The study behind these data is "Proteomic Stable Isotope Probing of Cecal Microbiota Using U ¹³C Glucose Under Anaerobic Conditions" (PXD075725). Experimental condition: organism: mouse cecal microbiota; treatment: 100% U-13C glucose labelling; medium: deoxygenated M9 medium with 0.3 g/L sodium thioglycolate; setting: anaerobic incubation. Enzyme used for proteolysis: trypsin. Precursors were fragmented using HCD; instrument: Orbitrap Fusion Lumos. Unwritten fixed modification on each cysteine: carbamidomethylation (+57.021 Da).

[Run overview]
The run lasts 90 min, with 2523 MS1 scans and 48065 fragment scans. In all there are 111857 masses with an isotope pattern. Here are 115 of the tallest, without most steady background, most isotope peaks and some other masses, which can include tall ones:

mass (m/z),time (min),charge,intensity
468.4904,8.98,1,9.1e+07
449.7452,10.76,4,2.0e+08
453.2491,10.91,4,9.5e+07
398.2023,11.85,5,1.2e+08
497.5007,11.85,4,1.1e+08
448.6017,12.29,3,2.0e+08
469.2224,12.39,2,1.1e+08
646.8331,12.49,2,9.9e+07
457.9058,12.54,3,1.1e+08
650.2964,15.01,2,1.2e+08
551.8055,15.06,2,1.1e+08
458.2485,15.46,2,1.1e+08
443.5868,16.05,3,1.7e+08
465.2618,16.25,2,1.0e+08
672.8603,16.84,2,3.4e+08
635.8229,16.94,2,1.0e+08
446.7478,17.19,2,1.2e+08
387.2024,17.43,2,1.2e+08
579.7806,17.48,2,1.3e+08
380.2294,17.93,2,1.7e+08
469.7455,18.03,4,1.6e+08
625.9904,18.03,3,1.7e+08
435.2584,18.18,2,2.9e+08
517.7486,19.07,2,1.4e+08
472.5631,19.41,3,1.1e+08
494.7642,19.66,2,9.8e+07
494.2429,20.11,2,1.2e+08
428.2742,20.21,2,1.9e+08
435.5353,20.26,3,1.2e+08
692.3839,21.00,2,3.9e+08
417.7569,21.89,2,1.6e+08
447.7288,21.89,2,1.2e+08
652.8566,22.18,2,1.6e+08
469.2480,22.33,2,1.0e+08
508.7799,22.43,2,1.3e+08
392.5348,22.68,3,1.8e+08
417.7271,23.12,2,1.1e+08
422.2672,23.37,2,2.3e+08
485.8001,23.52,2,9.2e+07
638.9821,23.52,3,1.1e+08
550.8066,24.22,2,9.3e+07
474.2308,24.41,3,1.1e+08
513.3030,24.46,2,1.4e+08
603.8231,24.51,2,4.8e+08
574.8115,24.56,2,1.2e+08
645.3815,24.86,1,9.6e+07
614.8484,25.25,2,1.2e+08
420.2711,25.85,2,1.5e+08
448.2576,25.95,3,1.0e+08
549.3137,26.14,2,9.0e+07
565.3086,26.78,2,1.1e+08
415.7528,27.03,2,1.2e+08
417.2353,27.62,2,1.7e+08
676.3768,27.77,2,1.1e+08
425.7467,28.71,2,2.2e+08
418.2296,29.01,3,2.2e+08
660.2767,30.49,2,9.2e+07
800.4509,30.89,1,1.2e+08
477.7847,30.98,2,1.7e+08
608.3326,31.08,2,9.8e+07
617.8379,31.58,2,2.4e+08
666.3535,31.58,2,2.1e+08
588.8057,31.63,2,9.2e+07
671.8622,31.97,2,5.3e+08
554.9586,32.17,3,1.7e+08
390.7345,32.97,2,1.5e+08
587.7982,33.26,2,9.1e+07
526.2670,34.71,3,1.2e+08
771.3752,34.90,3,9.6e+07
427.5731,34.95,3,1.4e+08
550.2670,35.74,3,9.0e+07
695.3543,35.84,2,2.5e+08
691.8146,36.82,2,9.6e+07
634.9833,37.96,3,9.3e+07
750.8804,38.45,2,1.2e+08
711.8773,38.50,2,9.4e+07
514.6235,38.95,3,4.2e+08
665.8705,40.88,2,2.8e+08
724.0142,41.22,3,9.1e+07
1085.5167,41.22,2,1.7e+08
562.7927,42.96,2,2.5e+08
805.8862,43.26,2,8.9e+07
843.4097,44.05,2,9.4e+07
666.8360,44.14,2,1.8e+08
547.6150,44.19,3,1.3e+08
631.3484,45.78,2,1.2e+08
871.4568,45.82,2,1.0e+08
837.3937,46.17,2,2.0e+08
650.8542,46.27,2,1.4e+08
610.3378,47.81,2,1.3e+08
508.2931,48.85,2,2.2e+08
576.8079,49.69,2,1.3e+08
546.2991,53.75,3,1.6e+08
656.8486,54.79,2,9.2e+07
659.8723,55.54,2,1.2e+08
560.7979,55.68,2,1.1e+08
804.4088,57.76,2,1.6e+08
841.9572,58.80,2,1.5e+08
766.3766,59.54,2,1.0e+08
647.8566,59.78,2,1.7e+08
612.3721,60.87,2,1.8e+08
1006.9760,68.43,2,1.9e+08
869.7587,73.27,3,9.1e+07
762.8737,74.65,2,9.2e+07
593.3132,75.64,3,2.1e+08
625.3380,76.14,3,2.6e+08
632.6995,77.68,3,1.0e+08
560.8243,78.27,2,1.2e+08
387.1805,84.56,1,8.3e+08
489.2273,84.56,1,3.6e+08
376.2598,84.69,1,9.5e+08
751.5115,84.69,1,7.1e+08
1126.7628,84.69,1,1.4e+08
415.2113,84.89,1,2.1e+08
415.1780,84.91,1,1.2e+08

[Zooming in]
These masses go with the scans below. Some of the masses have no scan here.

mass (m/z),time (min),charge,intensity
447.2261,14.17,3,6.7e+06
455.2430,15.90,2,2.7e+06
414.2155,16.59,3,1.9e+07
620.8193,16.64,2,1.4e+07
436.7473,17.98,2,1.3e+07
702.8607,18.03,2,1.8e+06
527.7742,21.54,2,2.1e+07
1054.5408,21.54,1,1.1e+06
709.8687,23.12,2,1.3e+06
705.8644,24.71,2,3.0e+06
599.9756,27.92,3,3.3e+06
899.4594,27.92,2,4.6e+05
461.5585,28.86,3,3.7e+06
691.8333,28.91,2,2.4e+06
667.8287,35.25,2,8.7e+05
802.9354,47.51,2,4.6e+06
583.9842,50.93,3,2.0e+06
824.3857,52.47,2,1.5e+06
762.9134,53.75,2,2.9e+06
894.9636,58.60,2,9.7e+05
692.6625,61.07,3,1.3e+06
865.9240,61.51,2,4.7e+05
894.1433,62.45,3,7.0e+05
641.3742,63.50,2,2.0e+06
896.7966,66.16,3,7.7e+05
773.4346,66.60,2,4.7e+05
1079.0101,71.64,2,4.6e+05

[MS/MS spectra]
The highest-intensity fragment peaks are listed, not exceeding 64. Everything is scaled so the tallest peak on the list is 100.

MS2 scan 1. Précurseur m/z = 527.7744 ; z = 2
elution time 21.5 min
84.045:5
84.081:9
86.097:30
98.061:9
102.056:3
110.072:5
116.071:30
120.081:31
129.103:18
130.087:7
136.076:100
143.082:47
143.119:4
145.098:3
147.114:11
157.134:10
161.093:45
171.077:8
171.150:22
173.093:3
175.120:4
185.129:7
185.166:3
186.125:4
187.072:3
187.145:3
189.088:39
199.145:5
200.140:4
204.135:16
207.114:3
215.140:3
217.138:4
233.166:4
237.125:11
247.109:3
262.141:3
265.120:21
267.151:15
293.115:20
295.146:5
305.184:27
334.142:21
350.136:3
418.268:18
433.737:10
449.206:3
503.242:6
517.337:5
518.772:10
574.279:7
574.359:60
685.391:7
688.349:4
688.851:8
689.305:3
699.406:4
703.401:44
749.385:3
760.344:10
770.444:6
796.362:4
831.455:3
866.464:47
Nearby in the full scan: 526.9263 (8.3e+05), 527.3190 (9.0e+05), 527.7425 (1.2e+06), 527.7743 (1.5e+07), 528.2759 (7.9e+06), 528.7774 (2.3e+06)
Assigned peaks: [(136.076, "imm Y"), (574.359, "y6+"), (866.464, "y8+"), (161.093, "a2+"), (703.401, "y7+"), (189.088, "b2+"), (86.097, "imm L/I"), (305.184, "y3+"), (265.120, "internal TY"), (334.142, "b3-H2O+"), (293.115, "internal YE"), (418.268, "y4+"), (129.103, "y1-H2O+"), (204.135, "y2+"), (237.125, "internal TY-CO"), (147.114, "y1+"), (433.737, "y8++"), (518.772, "prec-H2O++"), (84.081, "imm K-NH3"), (171.077, "b2-H2O+"), (685.391, "y7-H2O+"), (130.087, "y1-NH3+"), (84.045, "imm E-H2O"), (517.337, "y5+"), (186.125, "y2-H2O+"), (215.140, "internal LT"), (350.136, "internal YEG"), (449.206, "internal YEGV"), (187.145, "internal LT-CO"), (187.072, "internal EG"), (102.056, "imm E"), (247.109, "internal TY-H2O")]
Ranking:
1. STYEGVLTGK - 0.99

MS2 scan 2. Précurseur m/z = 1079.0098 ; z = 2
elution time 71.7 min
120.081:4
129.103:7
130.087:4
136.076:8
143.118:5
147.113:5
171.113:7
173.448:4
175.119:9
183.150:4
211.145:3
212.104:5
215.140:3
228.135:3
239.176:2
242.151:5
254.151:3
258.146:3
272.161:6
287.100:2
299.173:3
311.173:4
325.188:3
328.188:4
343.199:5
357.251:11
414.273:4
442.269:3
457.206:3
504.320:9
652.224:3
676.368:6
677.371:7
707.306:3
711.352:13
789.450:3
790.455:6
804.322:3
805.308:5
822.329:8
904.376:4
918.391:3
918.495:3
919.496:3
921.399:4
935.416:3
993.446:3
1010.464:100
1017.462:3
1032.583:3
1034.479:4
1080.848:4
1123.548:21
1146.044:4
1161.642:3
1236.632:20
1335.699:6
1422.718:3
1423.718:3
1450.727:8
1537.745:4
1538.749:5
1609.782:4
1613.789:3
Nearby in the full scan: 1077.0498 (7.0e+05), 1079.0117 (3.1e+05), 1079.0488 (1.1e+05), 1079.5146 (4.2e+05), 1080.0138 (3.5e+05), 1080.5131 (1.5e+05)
Assigned peaks: [(1010.464, "y8+"), (1123.548, "y9+"), (1236.632, "y10+"), (711.352, "y5+"), (175.119, "y1+"), (1450.727, "y12+"), (136.076, "imm Y"), (822.329, "b8+"), (171.113, "b2+"), (1335.699, "y11+"), (143.118, "a2+"), (805.308, "b8-NH3+"), (1034.479, "b10+"), (183.150, "internal IP-CO"), (921.399, "b9+"), (904.376, "b9-NH3+"), (328.188, "internal DVL"), (457.206, "b5+"), (1017.462, "b10-NH3+"), (211.145, "internal IP"), (1613.789, "y13+"), (804.322, "b8-H2O+"), (993.446, "y8-NH3+"), (707.306, "b7+"), (287.100, "internal NGD")]
Ranking:
1. VANGDSYDVLIPSDYMIER - 0.99

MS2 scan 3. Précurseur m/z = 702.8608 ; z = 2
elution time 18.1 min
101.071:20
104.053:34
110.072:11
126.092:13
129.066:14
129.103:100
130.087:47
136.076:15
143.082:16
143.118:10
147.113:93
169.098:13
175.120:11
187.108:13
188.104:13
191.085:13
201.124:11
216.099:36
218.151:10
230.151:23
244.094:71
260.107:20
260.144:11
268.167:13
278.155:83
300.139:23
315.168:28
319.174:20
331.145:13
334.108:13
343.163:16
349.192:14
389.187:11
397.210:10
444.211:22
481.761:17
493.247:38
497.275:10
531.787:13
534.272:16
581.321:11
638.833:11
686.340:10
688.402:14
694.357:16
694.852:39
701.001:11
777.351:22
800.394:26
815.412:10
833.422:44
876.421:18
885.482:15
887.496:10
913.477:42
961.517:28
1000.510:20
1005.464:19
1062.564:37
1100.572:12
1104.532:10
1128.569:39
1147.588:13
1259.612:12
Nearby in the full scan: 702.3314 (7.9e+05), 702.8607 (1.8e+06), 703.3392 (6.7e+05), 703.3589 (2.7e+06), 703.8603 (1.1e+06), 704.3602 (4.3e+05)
Assigned peaks: [(129.103, "y1-H2O+"), (147.113, "y1+"), (278.155, "y2+"), (244.094, "b3+"), (130.087, "y1-NH3+"), (833.422, "y8+"), (1062.564, "y10+"), (216.099, "a3+"), (104.053, "imm M"), (961.517, "y9+"), (315.168, "a4+"), (230.151, "internal TK"), (444.211, "b5+"), (101.071, "a2+"), (694.357, "prec-NH3++"), (343.163, "b4+"), (534.272, "y5+"), (143.082, "internal AA"), (349.192, "y3+"), (129.066, "b2+"), (531.787, "y10++"), (638.833, "y12++"), (260.144, "y2-H2O+"), (201.124, "internal VT"), (581.321, "y11++"), (815.412, "y8-H2O+")]
Ranking:
1. GADVTKEGINAAMK - 0.99

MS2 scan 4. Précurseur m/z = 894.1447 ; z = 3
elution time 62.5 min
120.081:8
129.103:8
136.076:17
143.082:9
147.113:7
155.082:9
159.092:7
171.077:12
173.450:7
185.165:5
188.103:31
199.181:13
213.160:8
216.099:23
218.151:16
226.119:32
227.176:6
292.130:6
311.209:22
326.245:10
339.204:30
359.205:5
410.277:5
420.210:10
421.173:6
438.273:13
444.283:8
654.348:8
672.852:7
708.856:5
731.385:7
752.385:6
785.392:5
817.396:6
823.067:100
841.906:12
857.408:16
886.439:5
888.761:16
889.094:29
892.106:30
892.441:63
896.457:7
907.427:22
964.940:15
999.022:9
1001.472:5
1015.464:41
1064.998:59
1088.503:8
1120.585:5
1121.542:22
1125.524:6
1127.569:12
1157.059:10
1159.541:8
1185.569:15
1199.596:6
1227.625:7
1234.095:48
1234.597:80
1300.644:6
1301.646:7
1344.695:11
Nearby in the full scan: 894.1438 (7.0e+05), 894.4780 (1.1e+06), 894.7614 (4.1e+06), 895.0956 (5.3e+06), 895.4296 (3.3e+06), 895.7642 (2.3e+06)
Assigned peaks: [(136.076, "imm Y"), (199.181, "a2+"), (999.022, "y18++"), (129.103, "y1-H2O+"), (444.283, "y4+"), (147.113, "y1+"), (1227.625, "y22++"), (227.176, "b2+")]
Ranking:
1. LLNTLEPEAHGTLIYNNITEPSIK - 0.60

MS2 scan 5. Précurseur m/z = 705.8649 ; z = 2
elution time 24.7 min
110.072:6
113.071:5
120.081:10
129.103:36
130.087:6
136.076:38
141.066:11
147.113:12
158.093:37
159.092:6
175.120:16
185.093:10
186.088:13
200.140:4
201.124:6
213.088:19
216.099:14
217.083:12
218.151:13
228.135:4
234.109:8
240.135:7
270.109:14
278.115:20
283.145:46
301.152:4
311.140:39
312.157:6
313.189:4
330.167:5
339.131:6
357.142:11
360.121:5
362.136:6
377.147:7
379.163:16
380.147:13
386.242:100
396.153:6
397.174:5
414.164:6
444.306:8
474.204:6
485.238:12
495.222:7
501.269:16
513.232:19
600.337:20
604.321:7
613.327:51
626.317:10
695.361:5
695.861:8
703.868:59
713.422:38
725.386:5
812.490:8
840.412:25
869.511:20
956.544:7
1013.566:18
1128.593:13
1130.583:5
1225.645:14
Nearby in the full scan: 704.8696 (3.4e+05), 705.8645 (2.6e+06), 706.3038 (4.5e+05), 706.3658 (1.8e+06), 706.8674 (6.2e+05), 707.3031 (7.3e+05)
Assigned peaks: [(386.242, "y4+"), (613.327, "y13++"), (713.422, "y7+"), (158.093, "a2+"), (129.103, "y1-H2O+"), (869.511, "y9+"), (600.337, "y6+"), (213.088, "internal PD"), (513.232, "internal PDGSGV"), (1013.566, "y11+"), (501.269, "y5+"), (270.109, "internal PDG"), (1225.645, "y13+"), (218.151, "y2+"), (1128.593, "y12+"), (186.088, "b2+"), (147.113, "y1+"), (357.142, "internal PDGS"), (185.093, "internal PD-CO"), (812.490, "y8+"), (956.544, "y10+"), (240.135, "internal PAA"), (604.321, "y13-H2O++"), (312.157, "internal VDP"), (130.087, "y1-NH3+"), (201.124, "y2-NH3+"), (414.164, "internal PDGSG"), (200.140, "y2-H2O+"), (301.152, "internal GSGV")]
Ranking:
1. NAPDGSGVIVDPAAK - 0.99

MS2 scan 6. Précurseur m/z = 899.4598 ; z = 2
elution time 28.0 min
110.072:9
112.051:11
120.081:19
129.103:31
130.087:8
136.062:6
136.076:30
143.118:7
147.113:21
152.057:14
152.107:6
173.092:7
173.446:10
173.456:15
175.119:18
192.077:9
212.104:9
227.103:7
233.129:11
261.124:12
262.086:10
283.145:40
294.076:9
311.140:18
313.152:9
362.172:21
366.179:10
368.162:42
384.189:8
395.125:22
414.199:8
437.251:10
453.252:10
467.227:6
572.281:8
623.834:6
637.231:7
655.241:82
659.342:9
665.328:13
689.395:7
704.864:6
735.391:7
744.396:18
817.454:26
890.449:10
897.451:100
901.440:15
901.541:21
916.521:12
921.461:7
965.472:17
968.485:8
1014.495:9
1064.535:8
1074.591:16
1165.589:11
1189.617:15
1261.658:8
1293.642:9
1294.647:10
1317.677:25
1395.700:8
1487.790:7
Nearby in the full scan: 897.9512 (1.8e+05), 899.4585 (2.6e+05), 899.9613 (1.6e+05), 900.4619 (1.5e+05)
Assigned peaks: [(368.162, "b3+"), (283.145, "a2+"), (129.103, "y1-H2O+"), (136.076, "imm Y"), (817.454, "y8+"), (1317.677, "y14+"), (147.113, "y1+"), (120.081, "imm F"), (744.396, "y16++"), (311.140, "b2+"), (1074.591, "y11+"), (1189.617, "y12+"), (916.521, "y9+"), (890.449, "prec-H2O++"), (659.342, "y14++"), (130.087, "y1-NH3+"), (1487.790, "y16+"), (689.395, "y6+"), (735.391, "y16-H2O++")]
Ranking:
1. FYGLGADGTVGANKNSVK - 0.99

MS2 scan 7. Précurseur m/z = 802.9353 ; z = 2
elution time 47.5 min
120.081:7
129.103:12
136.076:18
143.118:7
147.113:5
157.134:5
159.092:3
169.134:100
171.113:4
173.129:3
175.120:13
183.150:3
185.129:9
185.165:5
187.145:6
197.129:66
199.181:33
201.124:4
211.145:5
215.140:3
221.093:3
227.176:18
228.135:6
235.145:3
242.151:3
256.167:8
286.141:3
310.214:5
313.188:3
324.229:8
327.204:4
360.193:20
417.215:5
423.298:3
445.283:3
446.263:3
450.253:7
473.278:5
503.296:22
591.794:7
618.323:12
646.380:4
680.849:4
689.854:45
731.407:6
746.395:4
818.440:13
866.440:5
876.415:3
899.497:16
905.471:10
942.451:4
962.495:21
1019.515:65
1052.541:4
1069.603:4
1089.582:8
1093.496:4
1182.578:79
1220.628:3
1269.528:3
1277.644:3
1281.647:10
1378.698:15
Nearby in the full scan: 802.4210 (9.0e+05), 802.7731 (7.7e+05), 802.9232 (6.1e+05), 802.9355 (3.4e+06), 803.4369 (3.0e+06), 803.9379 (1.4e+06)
Assigned peaks: [(169.134, "internal PV-CO"), (1182.578, "y11+"), (197.129, "internal PV"), (1019.515, "y10+"), (689.854, "y13++"), (199.181, "a2+"), (503.296, "y4+"), (962.495, "y9+"), (360.193, "internal PVY"), (227.176, "b2+"), (136.076, "imm Y"), (1378.698, "y13+"), (818.440, "y7+"), (175.120, "y1+"), (618.323, "y5+"), (1281.647, "y12+"), (905.471, "y8+"), (324.229, "b3+"), (591.794, "y11++"), (731.407, "y6+"), (211.145, "internal LP"), (417.215, "internal PVYG"), (473.278, "internal LPVY"), (310.214, "internal LPV"), (201.124, "internal SI"), (680.849, "y13-H2O++"), (746.395, "y14++"), (423.298, "b4+"), (183.150, "internal LP-CO"), (242.151, "internal QI"), (173.129, "internal SI-CO"), (221.093, "internal YG")]
Ranking:
1. ILPVYGGSSIDSQIR - 0.99
Likely also present: IAAAGMGADTVSIGEIK, charge 2, m/z 802.42; its peaks: y1+ 147.113, b2+ 185.129, b3+ 256.167, b4+ 327.204, y4+ 446.263, y6+ 646.380, y11+ 1089.582, y12+ 1220.628, y13+ 1277.644

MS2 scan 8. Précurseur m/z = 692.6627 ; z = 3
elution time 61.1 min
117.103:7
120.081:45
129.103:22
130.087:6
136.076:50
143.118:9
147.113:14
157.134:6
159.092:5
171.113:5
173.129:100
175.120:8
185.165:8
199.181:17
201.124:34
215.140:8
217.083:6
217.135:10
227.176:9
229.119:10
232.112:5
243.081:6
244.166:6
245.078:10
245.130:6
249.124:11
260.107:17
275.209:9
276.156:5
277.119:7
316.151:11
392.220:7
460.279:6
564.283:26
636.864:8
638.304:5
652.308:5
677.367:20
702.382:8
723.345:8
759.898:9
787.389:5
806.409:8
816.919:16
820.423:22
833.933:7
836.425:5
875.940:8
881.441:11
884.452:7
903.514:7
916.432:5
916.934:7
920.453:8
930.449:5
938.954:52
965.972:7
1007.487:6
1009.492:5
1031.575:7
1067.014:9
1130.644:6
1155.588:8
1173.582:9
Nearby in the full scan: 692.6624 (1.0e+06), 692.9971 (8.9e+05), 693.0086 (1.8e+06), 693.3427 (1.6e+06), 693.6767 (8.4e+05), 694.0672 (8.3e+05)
Assigned peaks: [(120.081, "imm F"), (564.283, "y5+"), (129.103, "y1-H2O+"), (677.367, "y6+"), (147.113, "y1+"), (217.135, "a2+"), (920.453, "y8+"), (806.409, "y7+"), (916.934, "y16++ isotope"), (130.087, "y1-NH3+"), (245.130, "b2+"), (1007.487, "y9+"), (916.432, "y16++")]
Ranking:
1. FPFDKFTDASNELGTQMK - 0.90
Likely also present: SLDENDMAAVQSKLDALEK, charge 3, m/z 693.01; its peaks: b2+ 201.124, y2+ 276.156, b3+ 316.151, y4+ 460.279, y8+ 903.514, y9+ 1031.575, y10+ 1130.644

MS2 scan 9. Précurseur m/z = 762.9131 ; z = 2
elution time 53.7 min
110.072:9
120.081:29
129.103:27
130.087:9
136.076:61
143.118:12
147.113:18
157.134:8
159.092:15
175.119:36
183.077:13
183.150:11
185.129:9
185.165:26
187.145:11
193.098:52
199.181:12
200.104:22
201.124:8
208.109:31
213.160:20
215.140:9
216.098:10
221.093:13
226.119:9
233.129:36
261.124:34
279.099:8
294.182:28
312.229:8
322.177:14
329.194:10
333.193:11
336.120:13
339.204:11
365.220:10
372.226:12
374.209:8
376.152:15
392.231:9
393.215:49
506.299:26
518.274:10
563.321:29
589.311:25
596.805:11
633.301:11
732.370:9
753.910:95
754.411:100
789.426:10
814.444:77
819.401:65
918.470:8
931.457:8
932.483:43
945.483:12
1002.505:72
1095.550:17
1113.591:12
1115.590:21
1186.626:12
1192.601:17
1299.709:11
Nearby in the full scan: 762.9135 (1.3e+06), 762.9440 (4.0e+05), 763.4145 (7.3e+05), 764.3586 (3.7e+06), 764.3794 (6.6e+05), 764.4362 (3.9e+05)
Assigned peaks: [(754.411, "prec-H2O++ isotope"), (753.910, "prec-H2O++"), (814.444, "y7+"), (1002.505, "y9+"), (393.215, "b4-NH3+"), (175.119, "y1+"), (208.109, "b2-H2O+"), (563.321, "b6-NH3+"), (506.299, "b5-NH3+"), (185.165, "internal IV-CO"), (1115.590, "y10+"), (213.160, "internal IV"), (322.177, "b3-NH3+"), (1186.626, "y11+"), (945.483, "y8+"), (339.204, "b3+"), (1299.709, "y12+"), (216.098, "internal NT"), (226.119, "b2+"), (392.231, "b4-H2O+"), (185.129, "internal IA"), (157.134, "internal IA-CO")]
Ranking:
1. QPIALGMPIVNTDR - 0.99

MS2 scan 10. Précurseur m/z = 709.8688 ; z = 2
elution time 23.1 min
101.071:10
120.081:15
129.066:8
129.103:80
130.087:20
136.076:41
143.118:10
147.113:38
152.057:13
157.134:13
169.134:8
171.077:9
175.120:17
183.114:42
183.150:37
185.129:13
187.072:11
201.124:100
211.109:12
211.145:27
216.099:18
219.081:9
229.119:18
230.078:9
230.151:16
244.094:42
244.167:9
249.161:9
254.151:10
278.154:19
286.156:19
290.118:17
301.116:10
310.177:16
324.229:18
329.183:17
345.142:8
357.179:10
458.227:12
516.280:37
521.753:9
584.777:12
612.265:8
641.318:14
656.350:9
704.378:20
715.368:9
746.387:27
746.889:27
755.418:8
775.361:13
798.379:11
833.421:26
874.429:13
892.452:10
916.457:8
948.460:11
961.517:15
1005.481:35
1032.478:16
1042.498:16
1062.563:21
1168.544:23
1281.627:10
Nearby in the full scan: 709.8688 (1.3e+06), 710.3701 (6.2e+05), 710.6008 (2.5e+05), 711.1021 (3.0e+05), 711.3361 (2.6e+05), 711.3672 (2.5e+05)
Assigned peaks: no ion series assigned
Ranking: unidentified

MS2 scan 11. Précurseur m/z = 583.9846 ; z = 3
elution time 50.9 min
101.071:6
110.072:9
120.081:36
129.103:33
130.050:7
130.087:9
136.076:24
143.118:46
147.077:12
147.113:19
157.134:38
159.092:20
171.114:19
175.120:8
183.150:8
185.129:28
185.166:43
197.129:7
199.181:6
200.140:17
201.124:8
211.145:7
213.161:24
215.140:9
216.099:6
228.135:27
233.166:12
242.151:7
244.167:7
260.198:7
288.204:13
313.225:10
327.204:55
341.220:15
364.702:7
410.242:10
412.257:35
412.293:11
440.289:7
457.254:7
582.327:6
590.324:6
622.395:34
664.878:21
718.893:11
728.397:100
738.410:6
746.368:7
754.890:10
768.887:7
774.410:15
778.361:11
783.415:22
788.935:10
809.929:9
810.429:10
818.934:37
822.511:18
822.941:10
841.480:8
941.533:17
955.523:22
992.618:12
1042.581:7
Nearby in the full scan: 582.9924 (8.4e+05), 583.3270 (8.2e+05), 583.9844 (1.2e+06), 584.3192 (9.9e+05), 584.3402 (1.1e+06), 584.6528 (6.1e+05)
Assigned peaks: [(157.134, "a2+"), (818.934, "y15++"), (129.103, "y1-H2O+"), (185.129, "b2+"), (783.415, "y14++"), (147.113, "y1+"), (941.533, "y8+"), (774.410, "y14-H2O++"), (718.893, "y13++"), (810.429, "y15-H2O++ isotope"), (110.072, "imm H"), (130.087, "y1-NH3+"), (809.929, "y15-H2O++"), (260.198, "y2+"), (1042.581, "y9+"), (101.071, "imm Q"), (590.324, "y10++")]
Ranking:
1. IAESGIHTPDDILQLK - 0.99

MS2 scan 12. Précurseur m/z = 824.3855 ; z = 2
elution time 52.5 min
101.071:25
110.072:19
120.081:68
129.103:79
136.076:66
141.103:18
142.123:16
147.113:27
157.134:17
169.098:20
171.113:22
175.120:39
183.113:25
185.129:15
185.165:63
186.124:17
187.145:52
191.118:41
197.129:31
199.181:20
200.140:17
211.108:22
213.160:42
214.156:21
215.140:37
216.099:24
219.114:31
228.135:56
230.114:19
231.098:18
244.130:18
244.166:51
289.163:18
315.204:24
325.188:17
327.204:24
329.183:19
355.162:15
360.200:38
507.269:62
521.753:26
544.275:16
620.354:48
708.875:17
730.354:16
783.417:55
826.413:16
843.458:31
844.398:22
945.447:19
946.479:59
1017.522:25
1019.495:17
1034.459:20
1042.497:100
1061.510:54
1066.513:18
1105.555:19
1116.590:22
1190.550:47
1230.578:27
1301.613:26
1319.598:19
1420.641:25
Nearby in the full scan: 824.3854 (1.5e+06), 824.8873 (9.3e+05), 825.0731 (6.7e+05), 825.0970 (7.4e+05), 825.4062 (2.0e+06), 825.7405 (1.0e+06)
Assigned peaks: [(120.081, "imm F"), (136.076, "imm Y"), (507.269, "y4+"), (946.479, "y7+"), (228.135, "b2+"), (783.417, "y6+"), (1061.510, "y8+"), (620.354, "y5+"), (1190.550, "y9+"), (175.120, "y1+"), (360.200, "y3+"), (1420.641, "y11+"), (211.108, "b2-NH3+"), (329.183, "b3+"), (1319.598, "y10+"), (289.163, "y2+"), (200.140, "a2+")]
Ranking:
1. LNTEEDYYLFANR - 0.99

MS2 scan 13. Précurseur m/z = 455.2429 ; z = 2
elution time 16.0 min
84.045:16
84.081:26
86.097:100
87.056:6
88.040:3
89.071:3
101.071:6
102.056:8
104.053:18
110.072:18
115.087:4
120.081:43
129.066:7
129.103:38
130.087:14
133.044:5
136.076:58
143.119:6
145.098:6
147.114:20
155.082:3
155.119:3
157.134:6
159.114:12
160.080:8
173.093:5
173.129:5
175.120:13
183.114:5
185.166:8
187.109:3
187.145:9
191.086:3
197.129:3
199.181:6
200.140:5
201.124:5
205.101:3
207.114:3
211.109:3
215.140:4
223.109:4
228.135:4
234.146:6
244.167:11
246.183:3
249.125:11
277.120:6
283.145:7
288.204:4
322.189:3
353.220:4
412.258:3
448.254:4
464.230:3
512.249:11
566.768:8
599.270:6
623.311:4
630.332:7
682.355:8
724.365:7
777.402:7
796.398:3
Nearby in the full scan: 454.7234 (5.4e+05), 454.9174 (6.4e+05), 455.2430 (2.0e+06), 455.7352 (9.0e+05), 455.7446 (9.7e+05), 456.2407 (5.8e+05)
Assigned peaks: [(86.097, "imm L/I"), (136.076, "imm Y"), (175.120, "y1+"), (512.249, "y4+"), (682.355, "y6+"), (630.332, "b6-H2O+"), (87.056, "imm N"), (200.140, "a2+"), (228.135, "b2+"), (796.398, "y7+"), (211.109, "b2-NH3+")]
Ranking:
1. LNGLSYSR - 0.90

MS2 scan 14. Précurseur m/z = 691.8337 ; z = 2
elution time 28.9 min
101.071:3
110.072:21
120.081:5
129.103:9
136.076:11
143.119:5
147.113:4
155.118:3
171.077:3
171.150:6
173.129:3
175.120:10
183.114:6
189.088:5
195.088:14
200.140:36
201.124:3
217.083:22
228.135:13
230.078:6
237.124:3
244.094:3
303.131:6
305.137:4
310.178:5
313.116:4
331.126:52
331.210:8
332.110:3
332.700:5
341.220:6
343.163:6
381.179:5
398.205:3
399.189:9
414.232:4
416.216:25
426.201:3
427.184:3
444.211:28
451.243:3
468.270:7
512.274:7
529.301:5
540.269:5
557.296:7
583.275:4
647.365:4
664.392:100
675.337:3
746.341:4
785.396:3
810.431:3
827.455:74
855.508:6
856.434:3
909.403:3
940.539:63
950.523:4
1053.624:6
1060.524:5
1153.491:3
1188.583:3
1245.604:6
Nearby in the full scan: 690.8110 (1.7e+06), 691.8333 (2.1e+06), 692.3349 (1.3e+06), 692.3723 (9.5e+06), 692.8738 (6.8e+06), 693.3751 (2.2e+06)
Assigned peaks: [(110.072, "imm H"), (195.088, "b2+"), (136.076, "imm Y"), (1245.604, "y11+"), (120.081, "imm F"), (1060.524, "y9+"), (305.137, "b3-H2O+"), (1188.583, "y10+"), (856.434, "y7+"), (101.071, "imm Q"), (785.396, "y6+")]
Ranking:
1. HGQGFAGLYNRY - 0.85

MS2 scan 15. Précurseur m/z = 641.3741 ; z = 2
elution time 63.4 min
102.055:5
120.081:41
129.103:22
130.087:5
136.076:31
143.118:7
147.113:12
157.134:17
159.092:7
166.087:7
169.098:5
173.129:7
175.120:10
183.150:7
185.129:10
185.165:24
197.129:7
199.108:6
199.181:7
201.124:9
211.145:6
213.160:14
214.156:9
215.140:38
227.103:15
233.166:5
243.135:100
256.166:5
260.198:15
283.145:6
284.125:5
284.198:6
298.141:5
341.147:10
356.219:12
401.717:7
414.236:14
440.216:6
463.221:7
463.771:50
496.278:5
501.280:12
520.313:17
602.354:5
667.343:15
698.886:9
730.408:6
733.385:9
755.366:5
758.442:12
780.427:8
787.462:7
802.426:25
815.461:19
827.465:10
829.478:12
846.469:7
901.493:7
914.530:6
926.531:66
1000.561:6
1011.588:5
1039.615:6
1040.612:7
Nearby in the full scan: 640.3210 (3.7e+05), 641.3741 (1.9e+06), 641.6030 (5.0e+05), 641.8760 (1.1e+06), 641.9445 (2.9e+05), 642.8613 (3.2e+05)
Assigned peaks: [(243.135, "b2+"), (926.531, "y9+"), (463.771, "y9++"), (215.140, "a2+"), (129.103, "y1-H2O+"), (520.313, "y10++"), (260.198, "y2+"), (147.113, "y1+"), (356.219, "b3+"), (758.442, "y7+"), (829.478, "y8+"), (1040.612, "y10+ isotope"), (183.150, "internal LP-CO"), (1039.615, "y10+"), (211.145, "internal LP"), (602.354, "y5+"), (102.055, "imm E"), (130.087, "y1-NH3+"), (169.098, "internal PA")]
Ranking:
1. LELPAGVNIDIK - 0.99

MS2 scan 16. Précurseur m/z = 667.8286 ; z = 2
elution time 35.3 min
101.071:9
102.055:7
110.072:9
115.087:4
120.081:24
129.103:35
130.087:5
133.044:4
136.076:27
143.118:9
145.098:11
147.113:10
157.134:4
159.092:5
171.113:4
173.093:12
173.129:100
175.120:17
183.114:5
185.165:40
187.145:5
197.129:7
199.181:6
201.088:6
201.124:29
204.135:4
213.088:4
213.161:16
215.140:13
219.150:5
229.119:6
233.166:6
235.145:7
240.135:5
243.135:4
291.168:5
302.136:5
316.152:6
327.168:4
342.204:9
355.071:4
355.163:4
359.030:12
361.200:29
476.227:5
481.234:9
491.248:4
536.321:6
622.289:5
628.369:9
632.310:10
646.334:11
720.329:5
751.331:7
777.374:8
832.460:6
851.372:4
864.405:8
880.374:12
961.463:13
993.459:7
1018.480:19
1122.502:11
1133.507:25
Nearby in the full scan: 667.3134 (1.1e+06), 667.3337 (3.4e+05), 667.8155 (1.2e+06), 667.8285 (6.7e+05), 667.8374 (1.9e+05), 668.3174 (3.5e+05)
Assigned peaks: [(185.165, "a2+"), (129.103, "y1-H2O+"), (213.161, "b2+"), (880.374, "y8+"), (1122.502, "y10+"), (147.113, "y1+"), (342.204, "b3+"), (102.055, "imm E"), (751.331, "y7+"), (993.459, "y9+"), (130.087, "y1-NH3+"), (291.168, "y3+"), (622.289, "y6+"), (204.135, "y2+"), (491.248, "y5+")]
Ranking:
1. LVEIEEMEASGK - 0.99

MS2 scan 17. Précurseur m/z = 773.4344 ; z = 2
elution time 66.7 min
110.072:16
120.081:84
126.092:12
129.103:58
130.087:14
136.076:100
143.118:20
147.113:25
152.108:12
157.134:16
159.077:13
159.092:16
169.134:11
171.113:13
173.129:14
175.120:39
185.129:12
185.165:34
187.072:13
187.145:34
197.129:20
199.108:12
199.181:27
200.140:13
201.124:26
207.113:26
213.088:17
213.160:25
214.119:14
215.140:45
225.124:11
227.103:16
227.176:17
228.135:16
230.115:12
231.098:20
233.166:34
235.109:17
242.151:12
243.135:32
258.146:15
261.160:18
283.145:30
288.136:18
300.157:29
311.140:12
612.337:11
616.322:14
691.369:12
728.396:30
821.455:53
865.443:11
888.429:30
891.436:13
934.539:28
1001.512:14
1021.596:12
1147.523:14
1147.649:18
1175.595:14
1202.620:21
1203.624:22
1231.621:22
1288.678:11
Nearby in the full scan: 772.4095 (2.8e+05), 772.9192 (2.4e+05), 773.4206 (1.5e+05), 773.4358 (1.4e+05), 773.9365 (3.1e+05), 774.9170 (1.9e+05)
Assigned peaks: [(136.076, "imm Y"), (821.455, "y7+"), (175.120, "y1+"), (300.157, "b3+"), (934.539, "y8+"), (1147.649, "y10+"), (159.077, "a2+"), (187.072, "b2+"), (612.337, "b6+")]
Ranking:
1. DAIVNVIPYATITR - 0.75

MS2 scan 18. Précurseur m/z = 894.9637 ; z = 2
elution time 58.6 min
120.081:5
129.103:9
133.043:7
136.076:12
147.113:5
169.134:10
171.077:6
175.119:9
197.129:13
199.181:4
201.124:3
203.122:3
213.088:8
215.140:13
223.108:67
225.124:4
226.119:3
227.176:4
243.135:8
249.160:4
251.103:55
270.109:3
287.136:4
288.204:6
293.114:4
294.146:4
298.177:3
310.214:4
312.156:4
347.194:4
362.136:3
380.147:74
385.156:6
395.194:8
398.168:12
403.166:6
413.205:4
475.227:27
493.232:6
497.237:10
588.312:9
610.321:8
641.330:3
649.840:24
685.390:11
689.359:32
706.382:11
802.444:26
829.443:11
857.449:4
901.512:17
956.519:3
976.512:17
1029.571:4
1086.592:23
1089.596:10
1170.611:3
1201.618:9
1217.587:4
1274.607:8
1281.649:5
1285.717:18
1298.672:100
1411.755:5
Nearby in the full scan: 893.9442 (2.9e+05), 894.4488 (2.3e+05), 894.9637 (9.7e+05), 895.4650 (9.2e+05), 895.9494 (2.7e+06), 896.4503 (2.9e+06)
Assigned peaks: [(1285.717, "y12+"), (976.512, "y9+"), (215.140, "a2+"), (685.390, "y6+"), (829.443, "y8+"), (1089.596, "y10+"), (129.103, "y1-H2O+"), (243.135, "b2+"), (133.043, "imm C(cam)"), (403.166, "b3+"), (385.156, "b3-H2O+"), (120.081, "imm F"), (147.113, "y1+"), (225.124, "b2-H2O+"), (347.194, "y3+")]
Ranking:
1. ELCTPVIFGSPQIAEK - 0.90

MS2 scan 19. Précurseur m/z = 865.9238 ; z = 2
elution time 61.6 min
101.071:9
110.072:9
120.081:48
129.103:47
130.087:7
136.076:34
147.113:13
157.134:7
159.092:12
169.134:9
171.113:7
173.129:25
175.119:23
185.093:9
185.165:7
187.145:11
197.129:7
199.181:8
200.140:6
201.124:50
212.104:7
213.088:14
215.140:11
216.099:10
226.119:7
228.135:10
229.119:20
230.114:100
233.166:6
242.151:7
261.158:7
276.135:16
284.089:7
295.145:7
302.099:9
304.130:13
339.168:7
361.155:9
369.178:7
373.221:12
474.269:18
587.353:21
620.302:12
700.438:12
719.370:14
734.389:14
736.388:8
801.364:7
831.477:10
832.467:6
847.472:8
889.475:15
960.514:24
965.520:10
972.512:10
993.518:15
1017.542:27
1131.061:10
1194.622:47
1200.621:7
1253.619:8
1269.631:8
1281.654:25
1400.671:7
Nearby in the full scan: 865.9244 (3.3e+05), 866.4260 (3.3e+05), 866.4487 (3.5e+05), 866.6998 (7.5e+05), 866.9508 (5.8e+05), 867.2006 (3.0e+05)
Assigned peaks: [(120.081, "imm F"), (1194.622, "y10+"), (136.076, "imm Y"), (1281.654, "y11+"), (175.119, "y1+"), (993.518, "y8-NH3+"), (304.130, "b3-H2O+"), (101.071, "imm Q"), (847.472, "y7+")]
Ranking:
1. SSFQSPSYVSIEMIR - 0.70

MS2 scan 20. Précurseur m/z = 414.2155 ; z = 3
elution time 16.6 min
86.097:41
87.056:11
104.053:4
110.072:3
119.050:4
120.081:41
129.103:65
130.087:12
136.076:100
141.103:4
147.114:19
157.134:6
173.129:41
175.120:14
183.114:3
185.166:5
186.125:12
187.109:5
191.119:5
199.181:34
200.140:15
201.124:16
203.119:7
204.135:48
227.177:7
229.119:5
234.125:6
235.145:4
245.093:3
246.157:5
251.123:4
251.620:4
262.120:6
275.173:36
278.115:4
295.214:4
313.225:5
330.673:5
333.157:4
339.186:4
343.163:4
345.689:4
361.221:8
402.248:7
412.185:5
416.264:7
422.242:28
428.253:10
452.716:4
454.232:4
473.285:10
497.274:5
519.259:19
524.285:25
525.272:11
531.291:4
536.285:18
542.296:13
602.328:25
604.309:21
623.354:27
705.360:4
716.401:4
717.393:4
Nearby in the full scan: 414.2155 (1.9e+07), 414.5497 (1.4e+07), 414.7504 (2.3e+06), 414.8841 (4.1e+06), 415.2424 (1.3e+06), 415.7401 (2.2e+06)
Assigned peaks: [(136.076, "imm Y"), (129.103, "y1-H2O+"), (204.135, "y2+"), (120.081, "imm F"), (86.097, "imm L/I"), (275.173, "y3+"), (422.242, "y4+"), (524.285, "b5-H2O+"), (147.114, "y1+"), (519.259, "b9++"), (536.285, "y5+"), (201.124, "internal ID-CO"), (200.140, "b2+"), (542.296, "b5+"), (186.125, "y2-H2O+"), (130.087, "y1-NH3+"), (87.056, "imm N"), (525.272, "b5-NH3+"), (428.253, "b4+"), (234.125, "internal NF-CO"), (262.120, "internal NF"), (229.119, "internal ID"), (313.225, "b3+"), (187.109, "y2-NH3+"), (278.115, "internal NY"), (333.157, "internal NFA"), (705.360, "b6+"), (343.163, "internal IDN"), (295.214, "b3-H2O+"), (183.114, "b2-NH3+")]
Ranking:
1. AKIDNYNFAGK - 0.99

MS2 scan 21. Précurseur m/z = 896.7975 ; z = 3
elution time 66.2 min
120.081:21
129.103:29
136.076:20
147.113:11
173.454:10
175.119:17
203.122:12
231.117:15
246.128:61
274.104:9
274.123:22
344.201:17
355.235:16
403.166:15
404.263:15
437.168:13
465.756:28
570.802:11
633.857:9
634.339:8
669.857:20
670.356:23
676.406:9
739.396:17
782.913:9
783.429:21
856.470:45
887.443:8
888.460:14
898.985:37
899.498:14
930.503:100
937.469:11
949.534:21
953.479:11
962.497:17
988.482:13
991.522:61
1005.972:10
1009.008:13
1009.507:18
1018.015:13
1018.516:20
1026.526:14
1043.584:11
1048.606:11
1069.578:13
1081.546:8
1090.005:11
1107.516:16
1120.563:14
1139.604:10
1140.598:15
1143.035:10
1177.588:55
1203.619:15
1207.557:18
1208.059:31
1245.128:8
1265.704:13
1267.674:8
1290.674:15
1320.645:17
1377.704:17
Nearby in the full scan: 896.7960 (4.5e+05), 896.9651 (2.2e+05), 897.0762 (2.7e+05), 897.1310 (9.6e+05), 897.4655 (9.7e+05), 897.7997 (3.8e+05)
Assigned peaks: no ion series assigned
Ranking: unknown

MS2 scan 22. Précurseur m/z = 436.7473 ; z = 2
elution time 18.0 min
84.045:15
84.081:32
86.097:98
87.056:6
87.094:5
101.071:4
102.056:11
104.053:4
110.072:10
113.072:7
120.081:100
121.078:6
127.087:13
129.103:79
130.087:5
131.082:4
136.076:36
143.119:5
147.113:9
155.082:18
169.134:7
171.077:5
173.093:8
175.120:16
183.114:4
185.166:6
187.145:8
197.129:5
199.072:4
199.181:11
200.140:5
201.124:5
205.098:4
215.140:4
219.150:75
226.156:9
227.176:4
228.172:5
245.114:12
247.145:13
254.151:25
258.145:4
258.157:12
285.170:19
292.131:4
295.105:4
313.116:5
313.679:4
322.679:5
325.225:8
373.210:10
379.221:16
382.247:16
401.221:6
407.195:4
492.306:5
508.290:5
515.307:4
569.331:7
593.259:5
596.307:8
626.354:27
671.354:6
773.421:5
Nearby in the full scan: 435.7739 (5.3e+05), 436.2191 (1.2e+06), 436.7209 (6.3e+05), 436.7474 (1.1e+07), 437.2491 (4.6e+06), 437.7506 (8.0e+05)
Assigned peaks: [(120.081, "imm F"), (219.150, "a2+"), (84.081, "imm K-NH3"), (626.354, "y6+"), (254.151, "internal GPV"), (285.170, "y5++"), (382.247, "internal GPVK"), (84.045, "imm E-H2O"), (247.145, "b2+"), (245.114, "y2+"), (102.056, "imm E"), (373.210, "y3+"), (325.225, "internal PVK"), (569.331, "y5+"), (401.221, "b4+"), (773.421, "y7+"), (313.679, "y6++")]
Ranking:
1. VFGPVKPE - 0.99

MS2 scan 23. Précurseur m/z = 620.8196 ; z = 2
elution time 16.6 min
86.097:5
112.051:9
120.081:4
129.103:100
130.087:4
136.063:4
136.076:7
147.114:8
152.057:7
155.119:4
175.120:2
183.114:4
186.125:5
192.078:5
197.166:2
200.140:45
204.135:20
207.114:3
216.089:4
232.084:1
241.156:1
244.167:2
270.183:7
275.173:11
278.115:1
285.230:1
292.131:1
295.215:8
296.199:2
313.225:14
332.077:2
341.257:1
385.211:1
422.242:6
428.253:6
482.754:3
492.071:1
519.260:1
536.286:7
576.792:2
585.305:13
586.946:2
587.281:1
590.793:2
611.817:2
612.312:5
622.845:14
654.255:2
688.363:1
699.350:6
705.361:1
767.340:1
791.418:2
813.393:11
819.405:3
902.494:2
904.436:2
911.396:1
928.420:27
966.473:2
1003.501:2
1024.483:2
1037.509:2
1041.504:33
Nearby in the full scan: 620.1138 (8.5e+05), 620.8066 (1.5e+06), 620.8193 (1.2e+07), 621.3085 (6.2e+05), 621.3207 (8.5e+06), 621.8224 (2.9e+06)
The same neutral mass as scan 20, at another charge and at about the same time. Shared peaks include scan 20's b4+, b6+, b9++, y1+, y2+, y3+, y4+ and y5+.
Assigned peaks: [(129.103, "y1-H2O+"), (200.140, "b2+"), (1041.504, "y9+"), (928.420, "y8+"), (204.135, "y2+"), (313.225, "b3+"), (585.305, "y10++"), (813.393, "y7+"), (275.173, "y3+"), (147.114, "y1+"), (295.215, "b3-H2O+"), (136.076, "imm Y"), (536.286, "y5+"), (422.242, "y4+"), (428.253, "b4+"), (699.350, "y6+"), (86.097, "imm L/I"), (612.312, "prec-NH3++"), (186.125, "y2-H2O+"), (120.081, "imm F"), (183.114, "b2-NH3+"), (130.087, "y1-NH3+"), (819.405, "b7+"), (1037.509, "b9+"), (966.473, "b8+"), (1024.483, "y9-NH3+"), (296.199, "b3-NH3+"), (611.817, "prec-H2O++"), (576.792, "y10-NH3++"), (285.230, "a3+"), (705.361, "b6+"), (519.260, "b9++"), (911.396, "y8-NH3+"), (278.115, "internal NY")]
Ranking:
1. AKIDNYNFAGK - 0.99

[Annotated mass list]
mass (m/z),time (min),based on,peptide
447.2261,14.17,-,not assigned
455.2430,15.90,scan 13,LNGLSYSR
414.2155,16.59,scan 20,AKIDNYNFAGK
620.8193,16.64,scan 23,AKIDNYNFAGK
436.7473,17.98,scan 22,VFGPVKPE
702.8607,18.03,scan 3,GADVTKEGINAAMK
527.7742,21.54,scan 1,STYEGVLTGK
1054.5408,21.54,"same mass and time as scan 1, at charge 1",STYEGVLTGK
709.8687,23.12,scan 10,not assigned
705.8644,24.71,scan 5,NAPDGSGVIVDPAAK
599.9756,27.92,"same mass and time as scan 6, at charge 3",FYGLGADGTVGANKNSVK
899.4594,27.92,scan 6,FYGLGADGTVGANKNSVK
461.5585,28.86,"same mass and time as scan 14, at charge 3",HGQGFAGLYNRY
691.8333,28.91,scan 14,HGQGFAGLYNRY
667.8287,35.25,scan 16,LVEIEEMEASGK
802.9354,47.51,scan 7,ILPVYGGSSIDSQIR
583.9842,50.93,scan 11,IAESGIHTPDDILQLK
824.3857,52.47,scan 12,LNTEEDYYLFANR
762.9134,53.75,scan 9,QPIALGMPIVNTDR
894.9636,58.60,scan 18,ELCTPVIFGSPQIAEK
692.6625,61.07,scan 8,FPFDKFTDASNELGTQMK
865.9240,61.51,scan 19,SSFQSPSYVSIEMIR (uncertain)
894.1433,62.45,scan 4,LLNTLEPEAHGTLIYNNITEPSIK (uncertain)
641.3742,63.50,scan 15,LELPAGVNIDIK
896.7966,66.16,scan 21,not assigned
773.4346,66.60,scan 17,DAIVNVIPYATITR (uncertain)
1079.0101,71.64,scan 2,VANGDSYDVLIPSDYMIER